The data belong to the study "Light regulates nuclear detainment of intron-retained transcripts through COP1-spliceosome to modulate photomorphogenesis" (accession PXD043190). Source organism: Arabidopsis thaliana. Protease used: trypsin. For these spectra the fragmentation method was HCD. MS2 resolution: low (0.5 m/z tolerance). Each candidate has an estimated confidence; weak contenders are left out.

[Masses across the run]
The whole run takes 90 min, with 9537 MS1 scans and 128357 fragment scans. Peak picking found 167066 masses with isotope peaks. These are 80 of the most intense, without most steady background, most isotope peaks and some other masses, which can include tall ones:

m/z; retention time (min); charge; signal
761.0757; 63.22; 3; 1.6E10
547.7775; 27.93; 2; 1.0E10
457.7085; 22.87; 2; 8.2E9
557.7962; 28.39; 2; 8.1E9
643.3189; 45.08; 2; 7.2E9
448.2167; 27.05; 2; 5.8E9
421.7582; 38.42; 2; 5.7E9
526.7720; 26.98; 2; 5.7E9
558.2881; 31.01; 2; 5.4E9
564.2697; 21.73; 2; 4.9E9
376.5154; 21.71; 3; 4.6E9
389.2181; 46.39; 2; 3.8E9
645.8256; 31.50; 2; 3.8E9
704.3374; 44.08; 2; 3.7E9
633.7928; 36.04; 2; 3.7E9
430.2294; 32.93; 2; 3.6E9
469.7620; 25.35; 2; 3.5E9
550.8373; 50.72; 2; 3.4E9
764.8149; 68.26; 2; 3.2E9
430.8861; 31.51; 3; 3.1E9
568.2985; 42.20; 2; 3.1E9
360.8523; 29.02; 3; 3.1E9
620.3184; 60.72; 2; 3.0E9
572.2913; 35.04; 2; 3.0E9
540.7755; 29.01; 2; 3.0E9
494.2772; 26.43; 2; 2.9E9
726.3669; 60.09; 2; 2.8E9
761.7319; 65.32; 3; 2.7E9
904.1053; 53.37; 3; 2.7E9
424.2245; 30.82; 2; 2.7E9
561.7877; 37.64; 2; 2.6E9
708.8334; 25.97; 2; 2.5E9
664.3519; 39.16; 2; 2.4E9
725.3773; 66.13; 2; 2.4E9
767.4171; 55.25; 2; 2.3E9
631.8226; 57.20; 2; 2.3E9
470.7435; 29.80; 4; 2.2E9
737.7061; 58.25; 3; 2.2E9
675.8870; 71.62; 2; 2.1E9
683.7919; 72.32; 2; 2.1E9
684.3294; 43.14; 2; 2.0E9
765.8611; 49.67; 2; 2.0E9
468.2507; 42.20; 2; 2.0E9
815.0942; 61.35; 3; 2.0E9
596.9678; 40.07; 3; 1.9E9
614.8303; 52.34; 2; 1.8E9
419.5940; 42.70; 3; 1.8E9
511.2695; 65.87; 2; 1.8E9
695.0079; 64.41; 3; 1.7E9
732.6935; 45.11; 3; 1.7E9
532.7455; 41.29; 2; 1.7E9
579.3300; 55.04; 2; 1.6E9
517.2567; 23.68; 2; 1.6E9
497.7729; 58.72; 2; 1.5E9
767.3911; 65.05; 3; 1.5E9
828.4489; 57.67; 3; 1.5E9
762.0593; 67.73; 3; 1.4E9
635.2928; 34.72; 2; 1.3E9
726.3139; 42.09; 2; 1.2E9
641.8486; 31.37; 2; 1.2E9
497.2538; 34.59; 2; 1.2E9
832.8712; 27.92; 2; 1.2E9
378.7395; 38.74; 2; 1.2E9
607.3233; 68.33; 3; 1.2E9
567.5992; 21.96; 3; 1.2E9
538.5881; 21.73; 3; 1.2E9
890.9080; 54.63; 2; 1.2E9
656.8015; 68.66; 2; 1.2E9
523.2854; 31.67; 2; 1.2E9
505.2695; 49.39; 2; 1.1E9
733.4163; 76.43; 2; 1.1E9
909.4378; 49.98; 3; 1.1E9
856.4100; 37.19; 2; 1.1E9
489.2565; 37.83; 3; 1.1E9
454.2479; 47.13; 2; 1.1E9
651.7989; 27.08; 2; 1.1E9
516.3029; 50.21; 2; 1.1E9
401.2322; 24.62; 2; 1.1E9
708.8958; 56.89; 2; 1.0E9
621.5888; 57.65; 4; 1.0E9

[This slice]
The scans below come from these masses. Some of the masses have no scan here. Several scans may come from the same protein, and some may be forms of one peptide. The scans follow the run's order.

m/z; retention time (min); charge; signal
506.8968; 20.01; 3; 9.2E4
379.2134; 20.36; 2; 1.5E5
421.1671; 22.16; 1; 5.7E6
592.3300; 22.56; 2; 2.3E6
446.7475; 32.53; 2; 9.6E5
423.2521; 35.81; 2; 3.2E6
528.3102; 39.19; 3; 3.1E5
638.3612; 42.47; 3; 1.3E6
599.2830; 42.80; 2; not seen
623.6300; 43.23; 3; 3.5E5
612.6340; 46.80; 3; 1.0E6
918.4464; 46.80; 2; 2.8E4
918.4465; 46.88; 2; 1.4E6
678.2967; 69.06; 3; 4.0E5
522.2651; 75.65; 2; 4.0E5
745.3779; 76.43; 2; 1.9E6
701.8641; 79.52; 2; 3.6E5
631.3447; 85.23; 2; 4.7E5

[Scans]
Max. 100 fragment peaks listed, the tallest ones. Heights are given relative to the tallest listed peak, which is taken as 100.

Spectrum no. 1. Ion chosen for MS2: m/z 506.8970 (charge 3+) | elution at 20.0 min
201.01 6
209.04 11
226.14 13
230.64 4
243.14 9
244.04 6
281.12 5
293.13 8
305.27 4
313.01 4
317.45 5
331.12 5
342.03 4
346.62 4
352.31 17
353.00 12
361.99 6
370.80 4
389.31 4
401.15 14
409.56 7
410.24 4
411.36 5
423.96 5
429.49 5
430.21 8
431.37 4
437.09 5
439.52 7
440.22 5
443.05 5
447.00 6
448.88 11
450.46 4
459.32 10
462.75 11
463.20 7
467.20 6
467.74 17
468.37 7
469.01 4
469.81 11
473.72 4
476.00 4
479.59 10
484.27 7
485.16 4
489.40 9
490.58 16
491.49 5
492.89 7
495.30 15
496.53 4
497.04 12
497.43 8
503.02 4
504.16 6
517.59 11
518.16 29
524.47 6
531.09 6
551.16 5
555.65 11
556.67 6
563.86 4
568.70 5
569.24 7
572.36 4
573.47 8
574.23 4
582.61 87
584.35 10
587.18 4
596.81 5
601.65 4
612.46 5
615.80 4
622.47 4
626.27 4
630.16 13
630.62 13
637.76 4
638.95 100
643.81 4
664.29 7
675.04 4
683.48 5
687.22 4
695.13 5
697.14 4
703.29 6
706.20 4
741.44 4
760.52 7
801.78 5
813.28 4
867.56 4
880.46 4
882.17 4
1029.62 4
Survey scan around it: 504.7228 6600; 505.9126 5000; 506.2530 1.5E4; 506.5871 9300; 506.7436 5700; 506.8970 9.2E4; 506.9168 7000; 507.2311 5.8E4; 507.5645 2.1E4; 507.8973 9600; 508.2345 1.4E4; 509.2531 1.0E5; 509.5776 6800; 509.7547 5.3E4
Labelled peaks:
638.95,y(10)(2+)
582.61,y(9)(2+)
518.16,y(8)(2+)
352.31,y(5)(2+)
226.14,b(2)-NH3
243.14,b(2)
573.47,y(9)-H2O(2+)
Peptide: NQIETDDNEERR
Est. probability: 99%
Source protein: ENHANCER OF AG-4 protein 2 (HUA2, Q9XER9)

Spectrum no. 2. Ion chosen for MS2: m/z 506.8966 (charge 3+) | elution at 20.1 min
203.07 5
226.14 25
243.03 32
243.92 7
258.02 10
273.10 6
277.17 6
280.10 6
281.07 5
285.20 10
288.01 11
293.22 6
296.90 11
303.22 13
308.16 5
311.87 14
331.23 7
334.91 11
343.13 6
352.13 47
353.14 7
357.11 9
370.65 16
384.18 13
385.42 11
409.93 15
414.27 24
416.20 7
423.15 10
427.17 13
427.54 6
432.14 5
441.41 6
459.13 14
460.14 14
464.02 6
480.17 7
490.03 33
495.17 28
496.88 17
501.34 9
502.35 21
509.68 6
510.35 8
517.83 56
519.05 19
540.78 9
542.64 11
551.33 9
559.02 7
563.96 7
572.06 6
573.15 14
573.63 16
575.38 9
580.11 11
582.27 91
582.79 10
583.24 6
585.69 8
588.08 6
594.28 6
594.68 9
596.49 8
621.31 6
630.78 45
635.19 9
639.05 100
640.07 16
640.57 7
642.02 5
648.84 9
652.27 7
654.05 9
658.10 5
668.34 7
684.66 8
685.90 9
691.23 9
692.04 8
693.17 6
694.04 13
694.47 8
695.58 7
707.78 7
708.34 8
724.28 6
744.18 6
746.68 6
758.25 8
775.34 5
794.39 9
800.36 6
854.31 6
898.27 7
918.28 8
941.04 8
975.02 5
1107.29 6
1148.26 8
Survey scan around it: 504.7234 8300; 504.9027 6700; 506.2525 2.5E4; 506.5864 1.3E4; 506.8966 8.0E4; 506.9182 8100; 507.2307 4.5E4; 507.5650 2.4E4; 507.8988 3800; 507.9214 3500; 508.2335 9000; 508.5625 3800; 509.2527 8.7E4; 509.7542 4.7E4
The same precursor as scan 1 and at about the same time. Shared peaks include that scan's b(2), y(5)(2+), y(8)(2+), y(9)(2+) and y(10)(2+).
Labelled peaks:
639.05,y(10)(2+)
582.27,y(9)(2+)
517.83,y(8)(2+)
352.13,y(5)(2+)
243.03,b(2)
226.14,b(2)-NH3
409.93,y(6)(2+)
594.68,b(10)(2+)
331.23,y(2)
Peptide: NQIETDDNEERR
Est. probability: 99%
Source protein: ENHANCER OF AG-4 protein 2 (HUA2, Q9XER9)

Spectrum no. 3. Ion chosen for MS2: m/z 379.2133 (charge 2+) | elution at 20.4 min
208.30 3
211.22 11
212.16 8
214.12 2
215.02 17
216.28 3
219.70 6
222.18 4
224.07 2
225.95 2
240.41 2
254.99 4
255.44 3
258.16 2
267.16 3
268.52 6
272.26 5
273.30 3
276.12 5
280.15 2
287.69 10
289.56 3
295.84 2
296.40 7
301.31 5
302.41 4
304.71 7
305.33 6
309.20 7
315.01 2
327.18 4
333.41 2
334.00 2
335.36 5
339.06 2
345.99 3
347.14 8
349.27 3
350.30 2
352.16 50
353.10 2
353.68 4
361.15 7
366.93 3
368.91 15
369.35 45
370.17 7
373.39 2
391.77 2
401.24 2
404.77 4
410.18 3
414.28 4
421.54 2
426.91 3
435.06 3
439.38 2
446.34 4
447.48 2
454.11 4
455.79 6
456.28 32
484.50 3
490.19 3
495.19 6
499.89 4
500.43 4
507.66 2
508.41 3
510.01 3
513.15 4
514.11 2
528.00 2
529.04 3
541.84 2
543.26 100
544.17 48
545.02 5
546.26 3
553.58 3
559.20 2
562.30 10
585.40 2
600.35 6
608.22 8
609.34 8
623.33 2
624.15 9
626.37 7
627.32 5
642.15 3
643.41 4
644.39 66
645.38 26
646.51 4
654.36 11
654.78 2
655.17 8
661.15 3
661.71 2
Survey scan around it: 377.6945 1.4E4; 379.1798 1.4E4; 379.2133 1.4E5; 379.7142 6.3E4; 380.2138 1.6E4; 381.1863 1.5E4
Labelled peaks:
543.26,y(5)
644.39,y(6)
544.17,y(5)+i
369.35,y(3)
456.28,y(4)
645.38,y(6)+i
215.02,b(2)
370.17,y(3)+i
Peptide: LTSSPPR
Est. probability: 75%
Source protein: Probable methyltransferase PMT8 (At1g04430, Q940J9), if the peptide is right

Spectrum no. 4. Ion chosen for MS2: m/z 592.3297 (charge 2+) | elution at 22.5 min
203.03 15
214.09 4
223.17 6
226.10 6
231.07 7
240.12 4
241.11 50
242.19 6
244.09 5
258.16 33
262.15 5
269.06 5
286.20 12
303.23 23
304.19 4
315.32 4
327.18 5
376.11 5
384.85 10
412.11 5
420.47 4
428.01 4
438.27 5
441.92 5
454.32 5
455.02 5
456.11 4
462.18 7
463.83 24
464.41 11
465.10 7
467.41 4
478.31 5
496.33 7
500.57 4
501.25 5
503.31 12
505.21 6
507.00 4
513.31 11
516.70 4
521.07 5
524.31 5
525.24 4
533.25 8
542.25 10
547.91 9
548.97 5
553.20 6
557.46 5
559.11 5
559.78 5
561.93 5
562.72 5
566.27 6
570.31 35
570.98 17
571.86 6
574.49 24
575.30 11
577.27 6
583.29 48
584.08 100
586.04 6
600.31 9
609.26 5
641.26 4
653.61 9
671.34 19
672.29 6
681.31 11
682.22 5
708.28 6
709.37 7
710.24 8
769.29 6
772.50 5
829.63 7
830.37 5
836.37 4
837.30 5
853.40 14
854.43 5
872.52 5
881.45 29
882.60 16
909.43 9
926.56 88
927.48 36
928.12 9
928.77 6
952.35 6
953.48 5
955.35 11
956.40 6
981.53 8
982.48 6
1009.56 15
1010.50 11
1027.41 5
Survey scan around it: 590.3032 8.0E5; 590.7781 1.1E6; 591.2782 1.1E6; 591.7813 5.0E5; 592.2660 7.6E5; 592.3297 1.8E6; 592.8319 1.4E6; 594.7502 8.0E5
Labelled peaks:
926.56,y(9)
241.11,b(2)-NH3
583.29,precursor-H2O(2+)
927.48,y(9)+i
258.16,b(2)
881.45,b(9)
463.83,y(9)(2+)
303.23,y(2)
671.34,y(6) or b(7)
882.60,b(9)+i
1009.56,b(10)
286.20,y(2)-NH3
513.31,y(4) or b(5)
1010.50,b(10)+i
384.85,b(8)(2+)
909.43,y(9)-NH3
600.31,y(5)
981.53,a(10)
566.27,b(6)-H2O
772.50,y(7)
240.12,b(2)-H2O
Peptide: TRPGTASPIQR
Est. probability: 99%
Source protein: Probable plastid-lipid-associated protein 12, chloroplastic (PAP12, Q8LAP6)

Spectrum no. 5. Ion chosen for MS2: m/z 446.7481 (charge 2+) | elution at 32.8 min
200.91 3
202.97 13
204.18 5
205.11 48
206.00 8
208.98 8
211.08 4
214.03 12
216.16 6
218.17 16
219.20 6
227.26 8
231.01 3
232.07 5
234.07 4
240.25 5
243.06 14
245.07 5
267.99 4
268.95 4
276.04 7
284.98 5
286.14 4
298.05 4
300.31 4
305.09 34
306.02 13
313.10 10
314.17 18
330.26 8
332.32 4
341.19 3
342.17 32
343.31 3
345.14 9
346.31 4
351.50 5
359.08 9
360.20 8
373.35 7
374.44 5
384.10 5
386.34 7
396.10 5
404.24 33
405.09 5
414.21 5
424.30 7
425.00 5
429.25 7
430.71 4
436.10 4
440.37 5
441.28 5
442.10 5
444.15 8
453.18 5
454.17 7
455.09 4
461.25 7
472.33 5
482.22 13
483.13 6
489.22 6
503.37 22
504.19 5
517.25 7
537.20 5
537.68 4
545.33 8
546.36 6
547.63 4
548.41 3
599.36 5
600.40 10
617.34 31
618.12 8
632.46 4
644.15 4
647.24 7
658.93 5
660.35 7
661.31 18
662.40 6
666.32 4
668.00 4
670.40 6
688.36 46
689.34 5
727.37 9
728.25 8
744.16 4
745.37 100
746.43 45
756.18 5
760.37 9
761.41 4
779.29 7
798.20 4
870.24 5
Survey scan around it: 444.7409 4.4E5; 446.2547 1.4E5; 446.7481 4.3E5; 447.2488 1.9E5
Labelled peaks:
745.37,y(8)
205.11,b(2)
688.36,y(7)
305.09,y(3)
404.24,y(4)
617.34,y(6)
503.37,y(5)
218.17,y(2)
202.97,y(4)(2+)
600.40,y(6)-NH3
727.37,y(8)-H2O
276.04,b(3)
670.40,y(7)-H2O
489.22,b(5)
405.09,y(4)+i
599.36,y(6)-H2O
689.34,y(7)+i
504.19,y(5)+i
Peptide: FGANVVSAK
Est. probability: 99%
Source protein: AP-2 complex subunit alpha-1 (ALPHA-ADR, Q8LPL6)

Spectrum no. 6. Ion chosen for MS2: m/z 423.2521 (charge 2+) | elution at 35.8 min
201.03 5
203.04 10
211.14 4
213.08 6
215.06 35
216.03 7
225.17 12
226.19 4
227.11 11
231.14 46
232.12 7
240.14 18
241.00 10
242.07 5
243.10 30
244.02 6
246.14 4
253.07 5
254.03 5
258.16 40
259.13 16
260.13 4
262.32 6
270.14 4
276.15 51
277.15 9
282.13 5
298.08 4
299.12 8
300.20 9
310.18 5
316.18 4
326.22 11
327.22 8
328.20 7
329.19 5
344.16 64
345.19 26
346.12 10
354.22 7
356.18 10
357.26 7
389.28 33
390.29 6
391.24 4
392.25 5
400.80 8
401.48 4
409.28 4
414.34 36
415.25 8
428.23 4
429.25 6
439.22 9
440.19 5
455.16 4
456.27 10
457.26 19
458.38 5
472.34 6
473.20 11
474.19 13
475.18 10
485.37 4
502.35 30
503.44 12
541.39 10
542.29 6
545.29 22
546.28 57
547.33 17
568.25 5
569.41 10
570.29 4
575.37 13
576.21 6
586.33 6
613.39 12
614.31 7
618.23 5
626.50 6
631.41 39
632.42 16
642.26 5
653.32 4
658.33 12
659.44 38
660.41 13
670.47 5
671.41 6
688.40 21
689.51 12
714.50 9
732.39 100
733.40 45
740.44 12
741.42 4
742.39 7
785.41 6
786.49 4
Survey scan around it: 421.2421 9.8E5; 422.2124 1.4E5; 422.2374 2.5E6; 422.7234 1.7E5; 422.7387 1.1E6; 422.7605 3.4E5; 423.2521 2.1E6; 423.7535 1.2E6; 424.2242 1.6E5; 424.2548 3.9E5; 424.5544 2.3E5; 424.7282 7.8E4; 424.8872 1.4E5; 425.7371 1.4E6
Labelled peaks:
732.39,y(6)
344.16,b(3)
276.15,y(2)
733.40,y(6)+i
258.16,y(2)-H2O
631.41,y(5)
414.34,precursor-H2O(2+)
215.06,b(2)
389.28,y(3)
502.35,y(4)
457.26,b(4)
632.42,y(5)+i
503.44,y(4)+i
613.39,y(5)-H2O
326.22,b(3)-H2O
439.22,b(4)-H2O
390.29,y(3)+i
458.38,b(4)+i
Peptide: ITELIEK
Est. probability: 60%
Not ruled out: LTELLEK 15%
These differ only by I and L, which have the same mass.
Source protein: Calnexin homolog 1 (CNX1, P29402) (or a close relative), if the peptide is right

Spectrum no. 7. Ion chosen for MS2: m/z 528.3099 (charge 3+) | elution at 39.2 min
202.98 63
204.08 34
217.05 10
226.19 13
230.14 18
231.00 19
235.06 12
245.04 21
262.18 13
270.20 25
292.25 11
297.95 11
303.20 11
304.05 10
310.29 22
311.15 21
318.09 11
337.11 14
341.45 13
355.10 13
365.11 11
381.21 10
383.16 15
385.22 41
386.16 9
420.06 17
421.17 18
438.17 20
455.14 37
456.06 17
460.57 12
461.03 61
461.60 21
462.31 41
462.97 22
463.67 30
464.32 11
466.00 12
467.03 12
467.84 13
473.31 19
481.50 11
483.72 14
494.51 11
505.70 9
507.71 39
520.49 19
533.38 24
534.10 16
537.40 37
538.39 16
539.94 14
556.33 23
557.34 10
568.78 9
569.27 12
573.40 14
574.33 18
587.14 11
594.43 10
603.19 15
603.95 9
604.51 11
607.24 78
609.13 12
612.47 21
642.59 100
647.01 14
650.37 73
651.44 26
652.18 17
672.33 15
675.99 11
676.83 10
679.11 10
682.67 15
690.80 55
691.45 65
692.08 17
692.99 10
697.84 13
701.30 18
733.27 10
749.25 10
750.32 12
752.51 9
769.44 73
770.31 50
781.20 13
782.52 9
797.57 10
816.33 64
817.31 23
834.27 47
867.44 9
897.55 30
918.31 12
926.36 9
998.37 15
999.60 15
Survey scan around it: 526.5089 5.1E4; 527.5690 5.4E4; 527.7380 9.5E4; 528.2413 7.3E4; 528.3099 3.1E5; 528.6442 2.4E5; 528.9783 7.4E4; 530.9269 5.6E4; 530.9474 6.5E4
Labelled peaks:
642.59,y(13)(2+)
607.24,y(12)(2+)
769.44,y(8)
202.98,b(2)
461.03,y(14)(3+)
690.80,y(14)(2+) or b(14)(2+)
385.22,y(8)(2+)
897.55,y(9)
556.33,y(11)(2+) or y(6)-NH3
672.33,y(7)
573.40,y(6)
303.20,y(3)
Peptide: TTPATLTKPVGVNVGK
Est. probability: 99%
Source protein: Phospho-2-dehydro-3-deoxyheptonate aldolase (At1g22410, Q9SK84)

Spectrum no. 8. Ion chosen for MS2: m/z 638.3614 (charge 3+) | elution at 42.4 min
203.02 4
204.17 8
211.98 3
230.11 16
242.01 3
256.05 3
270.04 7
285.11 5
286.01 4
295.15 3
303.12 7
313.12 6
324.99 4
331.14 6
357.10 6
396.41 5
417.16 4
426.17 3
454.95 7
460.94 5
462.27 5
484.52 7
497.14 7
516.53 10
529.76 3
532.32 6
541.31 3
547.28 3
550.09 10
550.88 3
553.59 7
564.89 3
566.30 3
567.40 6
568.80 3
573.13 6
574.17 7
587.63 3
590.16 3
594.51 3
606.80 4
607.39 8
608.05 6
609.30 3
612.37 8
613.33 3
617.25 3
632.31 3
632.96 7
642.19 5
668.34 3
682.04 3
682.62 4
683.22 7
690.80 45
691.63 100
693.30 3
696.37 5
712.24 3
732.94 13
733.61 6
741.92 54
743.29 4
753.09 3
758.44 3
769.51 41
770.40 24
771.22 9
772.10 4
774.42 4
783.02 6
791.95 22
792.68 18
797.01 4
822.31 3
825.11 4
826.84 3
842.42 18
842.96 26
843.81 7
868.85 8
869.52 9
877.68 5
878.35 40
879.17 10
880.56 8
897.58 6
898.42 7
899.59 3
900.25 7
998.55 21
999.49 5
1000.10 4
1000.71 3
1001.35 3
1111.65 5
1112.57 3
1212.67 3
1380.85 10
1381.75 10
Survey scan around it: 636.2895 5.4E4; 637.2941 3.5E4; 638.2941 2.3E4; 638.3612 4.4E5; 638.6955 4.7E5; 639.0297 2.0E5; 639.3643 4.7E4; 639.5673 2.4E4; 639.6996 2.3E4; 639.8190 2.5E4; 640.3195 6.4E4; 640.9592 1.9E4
Labelled peaks:
741.92,y(15)(2+)
690.80,y(14)(2+)
769.51,y(8)
878.35,y(18)(2+)
842.96,y(17)(2+)
770.40,y(8)+i
791.95,y(16)(2+)
998.55,y(10) or b(11)-H2O
230.11,b(3)
1380.85,y(14)
516.53,y(5)
1381.75,y(14)+i
612.37,b(7)-H2O or b(13)-H2O(2+)
880.56,y(9)-NH3
204.17,y(2)
897.58,y(9)
331.14,b(4)
1111.65,y(11)
1212.67,y(12)
1112.57,y(11)+i
Peptide: SAATTTPATLTKPVGVNVGK
Est. probability: 99%
Source protein: Phospho-2-dehydro-3-deoxyheptonate aldolase (At1g22410, Q9SK84)

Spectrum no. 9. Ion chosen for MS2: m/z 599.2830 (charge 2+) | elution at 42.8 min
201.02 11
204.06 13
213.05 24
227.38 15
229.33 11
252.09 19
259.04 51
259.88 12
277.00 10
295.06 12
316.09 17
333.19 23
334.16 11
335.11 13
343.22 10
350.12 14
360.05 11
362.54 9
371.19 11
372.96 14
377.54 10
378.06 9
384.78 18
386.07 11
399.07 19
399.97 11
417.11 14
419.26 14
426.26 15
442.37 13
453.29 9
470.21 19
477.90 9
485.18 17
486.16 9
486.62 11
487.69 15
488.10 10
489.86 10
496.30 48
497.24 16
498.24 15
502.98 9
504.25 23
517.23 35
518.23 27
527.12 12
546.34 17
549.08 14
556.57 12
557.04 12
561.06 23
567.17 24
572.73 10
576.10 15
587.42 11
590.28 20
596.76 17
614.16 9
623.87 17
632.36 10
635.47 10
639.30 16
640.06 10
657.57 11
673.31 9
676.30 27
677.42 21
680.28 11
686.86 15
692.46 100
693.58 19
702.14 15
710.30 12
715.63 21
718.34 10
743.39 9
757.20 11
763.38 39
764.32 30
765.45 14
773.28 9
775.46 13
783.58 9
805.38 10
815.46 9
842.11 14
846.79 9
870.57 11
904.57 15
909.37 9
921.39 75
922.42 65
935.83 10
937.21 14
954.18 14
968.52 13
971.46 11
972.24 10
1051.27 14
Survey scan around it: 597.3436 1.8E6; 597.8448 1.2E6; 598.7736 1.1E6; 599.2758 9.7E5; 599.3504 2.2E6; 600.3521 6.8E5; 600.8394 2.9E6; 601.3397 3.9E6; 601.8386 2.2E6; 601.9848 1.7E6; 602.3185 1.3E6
Labelled peaks:
692.46,y(5)
921.39,y(8)
259.04,b(2)-H2O
496.30,y(3)
763.38,y(6)
333.19,y(2)
590.28,precursor-H2O(2+)
693.58,y(5)+i
316.09,b(3)-H2O
497.24,y(3)+i
417.11,b(4)-H2O
277.00,b(2)
Peptide: EM[Oxidation]GTAPVYWK
Est. probability: 99%
Source protein: Protein POST-ILLUMINATION CHLOROPHYLL FLUORESCENCE INCREASE, chloroplastic (PIFI, Q9LVZ5)

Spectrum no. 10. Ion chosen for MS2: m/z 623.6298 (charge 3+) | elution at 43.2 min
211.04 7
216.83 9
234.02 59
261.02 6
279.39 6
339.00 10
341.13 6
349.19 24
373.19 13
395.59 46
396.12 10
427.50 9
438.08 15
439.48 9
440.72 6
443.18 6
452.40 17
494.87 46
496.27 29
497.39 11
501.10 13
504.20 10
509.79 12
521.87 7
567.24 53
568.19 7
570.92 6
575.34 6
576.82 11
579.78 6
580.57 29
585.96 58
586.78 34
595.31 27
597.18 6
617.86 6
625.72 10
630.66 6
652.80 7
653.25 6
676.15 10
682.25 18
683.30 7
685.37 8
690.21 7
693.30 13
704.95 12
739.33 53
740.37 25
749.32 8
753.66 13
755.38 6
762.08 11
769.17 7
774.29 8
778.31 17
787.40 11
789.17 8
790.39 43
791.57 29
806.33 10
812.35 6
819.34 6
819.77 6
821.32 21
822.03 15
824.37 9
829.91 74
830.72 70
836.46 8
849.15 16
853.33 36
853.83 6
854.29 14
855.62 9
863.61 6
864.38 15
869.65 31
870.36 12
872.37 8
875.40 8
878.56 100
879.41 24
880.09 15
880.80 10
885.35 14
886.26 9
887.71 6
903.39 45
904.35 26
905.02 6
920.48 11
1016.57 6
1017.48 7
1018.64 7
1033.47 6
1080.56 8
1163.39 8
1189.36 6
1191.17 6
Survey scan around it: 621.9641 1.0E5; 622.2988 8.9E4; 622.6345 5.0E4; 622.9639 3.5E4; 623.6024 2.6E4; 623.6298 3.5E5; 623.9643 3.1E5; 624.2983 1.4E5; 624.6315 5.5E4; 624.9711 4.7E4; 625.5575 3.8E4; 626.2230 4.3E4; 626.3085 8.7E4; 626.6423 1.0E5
Labelled peaks:
878.56,y(16)(2+)
829.91,y(15)(2+)
234.02,y(2)
739.33,y(7)
567.24,y(5)
395.59,b(7)(2+)
903.39,b(8)
853.33,y(8)
496.27,y(4)
904.35,b(8)+i
740.37,y(7)+i
349.19,y(3)
682.25,y(6)
452.40,b(8)(2+)
885.35,b(8)-H2O
704.95,y(13)(2+)
497.39,y(4)+i
886.26,b(8)-H2O+i
427.50,y(8)(2+)
1080.56,y(10)
568.19,y(5)+i
683.30,y(6)+i
211.04,b(2)
1016.57,b(9)
Peptide: LPSYRGDNINGDAFDSK
Est. probability: 99%
Source protein: Phospho-2-dehydro-3-deoxyheptonate aldolase (At1g22410, Q9SK84)

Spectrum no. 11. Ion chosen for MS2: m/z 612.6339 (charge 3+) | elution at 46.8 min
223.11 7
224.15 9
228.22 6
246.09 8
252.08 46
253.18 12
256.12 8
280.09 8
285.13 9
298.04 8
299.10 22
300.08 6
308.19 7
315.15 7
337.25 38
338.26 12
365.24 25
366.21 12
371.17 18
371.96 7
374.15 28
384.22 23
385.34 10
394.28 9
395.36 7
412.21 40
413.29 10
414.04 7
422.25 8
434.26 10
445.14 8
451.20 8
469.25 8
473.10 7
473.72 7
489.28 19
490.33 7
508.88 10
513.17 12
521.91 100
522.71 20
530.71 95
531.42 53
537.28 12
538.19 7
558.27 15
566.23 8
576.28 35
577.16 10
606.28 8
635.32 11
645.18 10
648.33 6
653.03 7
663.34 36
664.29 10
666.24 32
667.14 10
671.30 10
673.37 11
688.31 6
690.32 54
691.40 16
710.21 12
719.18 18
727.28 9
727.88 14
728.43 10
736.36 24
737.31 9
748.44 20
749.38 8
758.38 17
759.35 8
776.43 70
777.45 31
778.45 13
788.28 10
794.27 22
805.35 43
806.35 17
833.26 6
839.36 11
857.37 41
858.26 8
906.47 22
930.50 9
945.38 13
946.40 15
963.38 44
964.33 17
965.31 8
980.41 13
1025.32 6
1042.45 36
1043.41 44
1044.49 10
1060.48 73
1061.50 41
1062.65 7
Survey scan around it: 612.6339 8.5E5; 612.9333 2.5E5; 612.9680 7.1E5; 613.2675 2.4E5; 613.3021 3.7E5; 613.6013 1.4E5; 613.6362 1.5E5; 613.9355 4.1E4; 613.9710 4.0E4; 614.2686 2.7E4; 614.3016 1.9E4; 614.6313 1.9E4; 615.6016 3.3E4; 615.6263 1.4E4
Labelled peaks:
530.71,y(10)(2+)
1060.48,y(10)
776.43,b(9)
690.32,y(6)
252.08,b(3)
963.38,y(9)
805.35,y(7)
1061.50,y(10)+i
663.34,b(8)
576.28,y(5)
777.45,b(9)+i
374.15,y(3)
365.24,b(4)
736.36,y(15)(2+)
906.47,y(8)
489.28,y(4)
758.38,b(9)-H2O
964.33,y(9)+i
806.35,y(7)+i
691.40,y(6)+i
558.27,y(5)-H2O
946.40,y(9)-NH3
635.32,a(8) or y(13)-H2O(2+)
577.16,y(5)+i
664.29,b(8)+i
434.26,a(5)
788.28,y(7)-NH3
224.15,a(3)
930.50,b(11)
759.35,b(9)-H2O+i
606.28,b(7)
246.09,y(2)
490.33,y(4)+i
228.22,y(2)-H2O
688.31,y(14)(2+)
Peptide: GPPLPSGGLPGTDNSDQAR
Est. probability: 99%
Source protein: Oxygen-evolving enhancer protein 3-2, chloroplastic (PSBQ2, Q41932)

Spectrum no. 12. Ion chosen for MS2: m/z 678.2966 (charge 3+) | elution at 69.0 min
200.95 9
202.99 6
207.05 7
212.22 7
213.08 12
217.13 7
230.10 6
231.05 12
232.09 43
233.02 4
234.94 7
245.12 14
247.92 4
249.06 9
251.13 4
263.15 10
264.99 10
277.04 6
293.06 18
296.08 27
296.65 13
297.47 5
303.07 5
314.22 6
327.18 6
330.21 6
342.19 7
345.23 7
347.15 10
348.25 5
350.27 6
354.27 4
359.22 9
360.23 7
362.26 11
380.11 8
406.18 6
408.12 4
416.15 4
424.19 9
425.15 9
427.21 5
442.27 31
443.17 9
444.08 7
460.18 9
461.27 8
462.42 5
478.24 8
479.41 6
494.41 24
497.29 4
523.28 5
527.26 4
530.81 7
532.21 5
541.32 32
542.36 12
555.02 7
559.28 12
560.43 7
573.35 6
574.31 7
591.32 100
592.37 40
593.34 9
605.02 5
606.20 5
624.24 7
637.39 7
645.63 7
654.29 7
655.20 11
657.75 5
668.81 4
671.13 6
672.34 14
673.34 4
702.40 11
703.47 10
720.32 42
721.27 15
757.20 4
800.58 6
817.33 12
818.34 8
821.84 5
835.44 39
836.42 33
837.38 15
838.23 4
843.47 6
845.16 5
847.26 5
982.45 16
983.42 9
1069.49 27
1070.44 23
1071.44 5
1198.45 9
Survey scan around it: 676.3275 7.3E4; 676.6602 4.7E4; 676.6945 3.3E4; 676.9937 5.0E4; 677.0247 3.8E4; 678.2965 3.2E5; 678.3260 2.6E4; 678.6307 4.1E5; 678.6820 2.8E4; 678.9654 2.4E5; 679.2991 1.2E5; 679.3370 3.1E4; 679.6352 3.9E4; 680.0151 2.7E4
Labelled peaks:
591.32,y(5)
232.09,y(2)
720.32,y(6)
592.37,y(5)+i
835.44,b(7) or y(7)
541.32,b(5)-H2O
442.27,b(4)-H2O
1069.49,y(9)
296.08,y(5)(2+)
1070.44,y(9)+i
982.45,y(8)
721.27,y(6)+i
672.34,b(6)
542.36,b(5)-H2O+i
231.05,b(2)
213.08,b(2)-H2O
559.28,b(5)
817.33,y(7)-H2O or b(7)-H2O
702.40,y(6)-H2O
347.15,y(3)
983.42,y(8)+i
359.22,b(3)
460.18,b(4)
1198.45,y(10) or b(10)
574.31,y(5)-NH3
654.29,b(6)-H2O
330.21,y(3)-NH3
573.35,y(5)-H2O
673.34,b(6)+i
Peptide: DDQTVLYESFDEPFDGR
Est. probability: 99%
Source protein: Calnexin homolog 1 (CNX1, P29402)

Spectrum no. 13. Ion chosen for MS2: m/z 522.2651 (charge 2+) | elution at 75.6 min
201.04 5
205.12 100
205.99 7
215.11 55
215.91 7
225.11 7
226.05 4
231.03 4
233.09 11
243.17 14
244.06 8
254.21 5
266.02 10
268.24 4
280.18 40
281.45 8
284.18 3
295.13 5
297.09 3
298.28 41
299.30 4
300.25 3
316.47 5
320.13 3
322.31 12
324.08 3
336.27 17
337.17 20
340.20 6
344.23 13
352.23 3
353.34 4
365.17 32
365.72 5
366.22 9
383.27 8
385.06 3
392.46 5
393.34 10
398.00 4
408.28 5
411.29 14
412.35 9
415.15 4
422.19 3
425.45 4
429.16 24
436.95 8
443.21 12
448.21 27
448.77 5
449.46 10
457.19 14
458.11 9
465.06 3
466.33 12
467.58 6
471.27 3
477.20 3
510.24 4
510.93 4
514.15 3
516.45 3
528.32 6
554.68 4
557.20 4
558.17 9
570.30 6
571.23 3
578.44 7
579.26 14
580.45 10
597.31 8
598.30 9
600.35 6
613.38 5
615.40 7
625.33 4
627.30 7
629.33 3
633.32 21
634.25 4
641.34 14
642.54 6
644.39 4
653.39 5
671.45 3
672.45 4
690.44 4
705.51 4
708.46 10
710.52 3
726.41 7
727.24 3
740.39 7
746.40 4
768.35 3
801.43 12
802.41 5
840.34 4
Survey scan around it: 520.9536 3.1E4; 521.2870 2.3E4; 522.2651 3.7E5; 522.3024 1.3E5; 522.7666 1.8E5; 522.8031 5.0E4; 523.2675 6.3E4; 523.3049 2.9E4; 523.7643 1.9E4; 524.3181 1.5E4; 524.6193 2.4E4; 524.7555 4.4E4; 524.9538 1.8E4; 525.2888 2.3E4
Labelled peaks:
205.12,y(1)
215.11,a(2)
633.32,y(5)
336.27,y(2)
243.17,b(2)
411.29,b(4)
801.43,y(7)
708.46,b(7)
393.34,b(4)-H2O
225.11,b(2)-H2O
340.20,b(3)
802.41,y(7)+i
690.44,b(7)-H2O
634.25,y(5)+i
Peptide: ELPAPVTMW
Est. probability: 98%
Source protein: Ferrochelatase-2, chloroplastic (FC2, O04921)

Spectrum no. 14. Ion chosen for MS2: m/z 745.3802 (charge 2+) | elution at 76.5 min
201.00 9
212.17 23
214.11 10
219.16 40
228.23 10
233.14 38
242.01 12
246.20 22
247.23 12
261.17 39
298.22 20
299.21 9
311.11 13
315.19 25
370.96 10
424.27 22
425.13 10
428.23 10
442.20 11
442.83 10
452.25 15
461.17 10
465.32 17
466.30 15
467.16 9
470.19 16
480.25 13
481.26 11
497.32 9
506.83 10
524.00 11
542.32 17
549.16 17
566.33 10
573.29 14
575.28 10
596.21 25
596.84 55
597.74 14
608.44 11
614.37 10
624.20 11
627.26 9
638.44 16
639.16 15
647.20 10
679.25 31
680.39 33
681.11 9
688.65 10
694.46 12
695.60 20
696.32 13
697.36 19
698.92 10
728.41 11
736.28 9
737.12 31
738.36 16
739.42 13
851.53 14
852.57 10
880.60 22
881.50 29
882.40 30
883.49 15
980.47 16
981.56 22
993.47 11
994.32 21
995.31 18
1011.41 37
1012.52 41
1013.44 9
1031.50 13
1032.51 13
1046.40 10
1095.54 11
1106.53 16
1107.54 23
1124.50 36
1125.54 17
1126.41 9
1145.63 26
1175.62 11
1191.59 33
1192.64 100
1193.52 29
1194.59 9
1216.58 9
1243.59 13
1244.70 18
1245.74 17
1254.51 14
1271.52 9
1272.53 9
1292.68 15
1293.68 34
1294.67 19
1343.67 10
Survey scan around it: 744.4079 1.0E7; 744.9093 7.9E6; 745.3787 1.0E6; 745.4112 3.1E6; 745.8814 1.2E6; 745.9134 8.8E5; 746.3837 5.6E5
Labelled peaks:
219.16,y(2)
1011.41,b(10)
1124.50,b(11)
679.25,b(7)-H2O
1107.54,b(11)-NH3
246.20,a(3)
994.32,b(10)-NH3
697.36,b(7)
1125.54,b(11)+i
470.19,b(5)
1106.53,b(11)-H2O
452.25,b(5)-H2O
1254.51,b(12)-NH3
442.20,a(5)
993.47,b(10)-H2O
566.33,b(6)-H2O
370.96,b(4)
1271.52,b(12)
1216.58,y(11)
1272.53,b(12)+i
Peptide: EGSPVNLGEQIFLS
Est. probability: 99%
Source protein: Cytochrome P450, family 706, subfamily A, polypeptide 1 (CYP706A1, F4JLY4)

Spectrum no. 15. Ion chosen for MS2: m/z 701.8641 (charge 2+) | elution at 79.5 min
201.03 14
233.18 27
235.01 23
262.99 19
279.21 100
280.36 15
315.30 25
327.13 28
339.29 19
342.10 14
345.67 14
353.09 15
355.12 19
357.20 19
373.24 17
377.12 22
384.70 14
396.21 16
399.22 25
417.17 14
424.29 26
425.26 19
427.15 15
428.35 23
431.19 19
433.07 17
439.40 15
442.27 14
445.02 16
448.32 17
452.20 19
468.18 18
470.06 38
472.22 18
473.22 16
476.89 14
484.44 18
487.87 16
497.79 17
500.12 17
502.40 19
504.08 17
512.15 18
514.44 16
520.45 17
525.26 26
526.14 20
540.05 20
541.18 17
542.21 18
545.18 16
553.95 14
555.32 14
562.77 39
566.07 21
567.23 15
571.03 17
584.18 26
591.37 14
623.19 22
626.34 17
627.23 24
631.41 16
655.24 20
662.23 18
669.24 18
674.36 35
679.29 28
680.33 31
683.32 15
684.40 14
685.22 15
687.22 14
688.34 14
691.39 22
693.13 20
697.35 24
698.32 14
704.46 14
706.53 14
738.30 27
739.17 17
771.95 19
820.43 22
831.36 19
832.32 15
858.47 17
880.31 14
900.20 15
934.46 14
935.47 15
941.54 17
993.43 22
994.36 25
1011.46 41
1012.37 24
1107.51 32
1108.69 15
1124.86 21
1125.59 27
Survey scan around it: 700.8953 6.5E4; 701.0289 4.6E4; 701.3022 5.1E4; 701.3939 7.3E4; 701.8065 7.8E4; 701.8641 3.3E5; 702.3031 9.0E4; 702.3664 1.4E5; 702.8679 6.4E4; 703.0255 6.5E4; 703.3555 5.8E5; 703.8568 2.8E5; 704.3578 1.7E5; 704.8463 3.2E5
Compared with scan 14, this peptide measures about 87.03 Da lighter. Shared peaks include scan 14's b(5), b(7) and b(10).
Labelled peaks:
279.21,y(2)
1011.46,b(10)
470.06,b(5)
1107.51,b(11)-NH3
680.33,b(7)-NH3
679.29,b(7)-H2O
584.18,b(6)
1012.37,b(10)+i
697.35,b(7)
993.43,b(10)-H2O
693.13,precursor-H2O(2+)
452.20,b(5)-H2O
520.45,y(4)
353.09,b(4)-H2O
1108.69,b(11)-NH3+i
688.34,y(6)-H2O
442.27,a(5)
698.32,b(7)+i
Peptide: EGSPVNLGEQIFL
Est. probability: 99%
Source protein: Cytochrome P450, family 706, subfamily A, polypeptide 1 (CYP706A1, F4JLY4)

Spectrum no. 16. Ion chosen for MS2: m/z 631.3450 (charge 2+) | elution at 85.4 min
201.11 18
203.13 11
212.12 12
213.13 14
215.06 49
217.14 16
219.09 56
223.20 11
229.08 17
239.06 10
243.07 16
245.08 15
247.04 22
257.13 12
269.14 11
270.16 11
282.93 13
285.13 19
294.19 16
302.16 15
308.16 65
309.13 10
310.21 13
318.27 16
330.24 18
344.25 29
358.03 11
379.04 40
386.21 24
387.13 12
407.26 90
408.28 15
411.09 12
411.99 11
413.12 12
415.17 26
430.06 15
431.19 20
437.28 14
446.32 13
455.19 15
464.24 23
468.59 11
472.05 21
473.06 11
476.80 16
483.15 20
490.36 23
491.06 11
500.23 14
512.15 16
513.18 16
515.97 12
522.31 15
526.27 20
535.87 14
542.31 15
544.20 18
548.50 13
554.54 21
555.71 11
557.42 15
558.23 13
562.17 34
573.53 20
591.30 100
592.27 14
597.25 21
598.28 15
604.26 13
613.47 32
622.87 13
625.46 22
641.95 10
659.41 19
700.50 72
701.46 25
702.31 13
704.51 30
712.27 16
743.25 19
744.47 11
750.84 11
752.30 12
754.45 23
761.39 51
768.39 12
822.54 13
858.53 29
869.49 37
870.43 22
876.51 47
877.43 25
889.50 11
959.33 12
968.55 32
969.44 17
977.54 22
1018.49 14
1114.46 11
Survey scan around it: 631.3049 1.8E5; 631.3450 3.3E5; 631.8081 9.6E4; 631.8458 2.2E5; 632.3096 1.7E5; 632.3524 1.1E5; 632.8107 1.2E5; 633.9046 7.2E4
Labelled peaks:
700.50,y(7)
215.06,b(2)
869.49,b(8)
562.17,b(5)
968.55,b(9)
344.25,b(3)
415.17,b(4)
701.46,y(7)+i
870.43,b(8)+i
659.41,b(6)
544.20,b(5)-H2O
969.44,b(9)+i
294.19,y(3)
Peptide: TIEAFPPIVFAG
Est. probability: 60%
Source protein: Phospho-2-dehydro-3-deoxyheptonate aldolase (At1g22410, Q9SK84), if the peptide is right

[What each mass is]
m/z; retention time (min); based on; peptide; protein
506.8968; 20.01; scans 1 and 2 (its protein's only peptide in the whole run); NQIETDDNEERR; HUA2 (rests on one peptide)
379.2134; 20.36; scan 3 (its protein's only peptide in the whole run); LTSSPPR (uncertain); At1g04430, if the peptide is right (rests on one peptide)
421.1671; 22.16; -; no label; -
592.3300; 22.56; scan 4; TRPGTASPIQR; PAP12
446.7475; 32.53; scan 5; FGANVVSAK; ALPHA-ADR
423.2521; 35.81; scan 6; ITELIEK (uncertain); CNX1 (or a close relative), if the peptide is right
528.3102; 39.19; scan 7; TTPATLTKPVGVNVGK; Phospho-2-dehydro-3-deoxyheptonate aldolase (Q9SK84)
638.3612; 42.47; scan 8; SAATTTPATLTKPVGVNVGK; Phospho-2-dehydro-3-deoxyheptonate aldolase (Q9SK84)
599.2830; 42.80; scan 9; EM[Oxidation]GTAPVYWK; PIFI
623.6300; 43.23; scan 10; LPSYRGDNINGDAFDSK; Phospho-2-dehydro-3-deoxyheptonate aldolase (Q9SK84)
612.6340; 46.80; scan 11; GPPLPSGGLPGTDNSDQAR; PSBQ2
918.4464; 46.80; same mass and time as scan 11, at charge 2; GPPLPSGGLPGTDNSDQAR; PSBQ2
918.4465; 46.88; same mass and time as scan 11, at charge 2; GPPLPSGGLPGTDNSDQAR; PSBQ2
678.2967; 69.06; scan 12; DDQTVLYESFDEPFDGR; CNX1
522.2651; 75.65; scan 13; ELPAPVTMW; FC2
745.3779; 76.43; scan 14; EGSPVNLGEQIFLS; CYP706A1
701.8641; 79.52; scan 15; EGSPVNLGEQIFL; CYP706A1
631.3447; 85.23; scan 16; TIEAFPPIVFAG (uncertain); Phospho-2-dehydro-3-deoxyheptonate aldolase (Q9SK84), if the peptide is right

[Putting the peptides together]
- Scans 7, 8 and 10: 3 peptides of Phospho-2-dehydro-3-deoxyheptonate aldolase (At1g22410, Q9SK84). These scans cover residues 53-72 and 199-215 of its 527 residues. Scan 16 may belong here too.
- Scans 14 and 15: 2 peptides of Cytochrome P450, family 706, subfamily A, polypeptide 1 (CYP706A1, F4JLY4). These scans cover residues 218-231 of its 557 residues.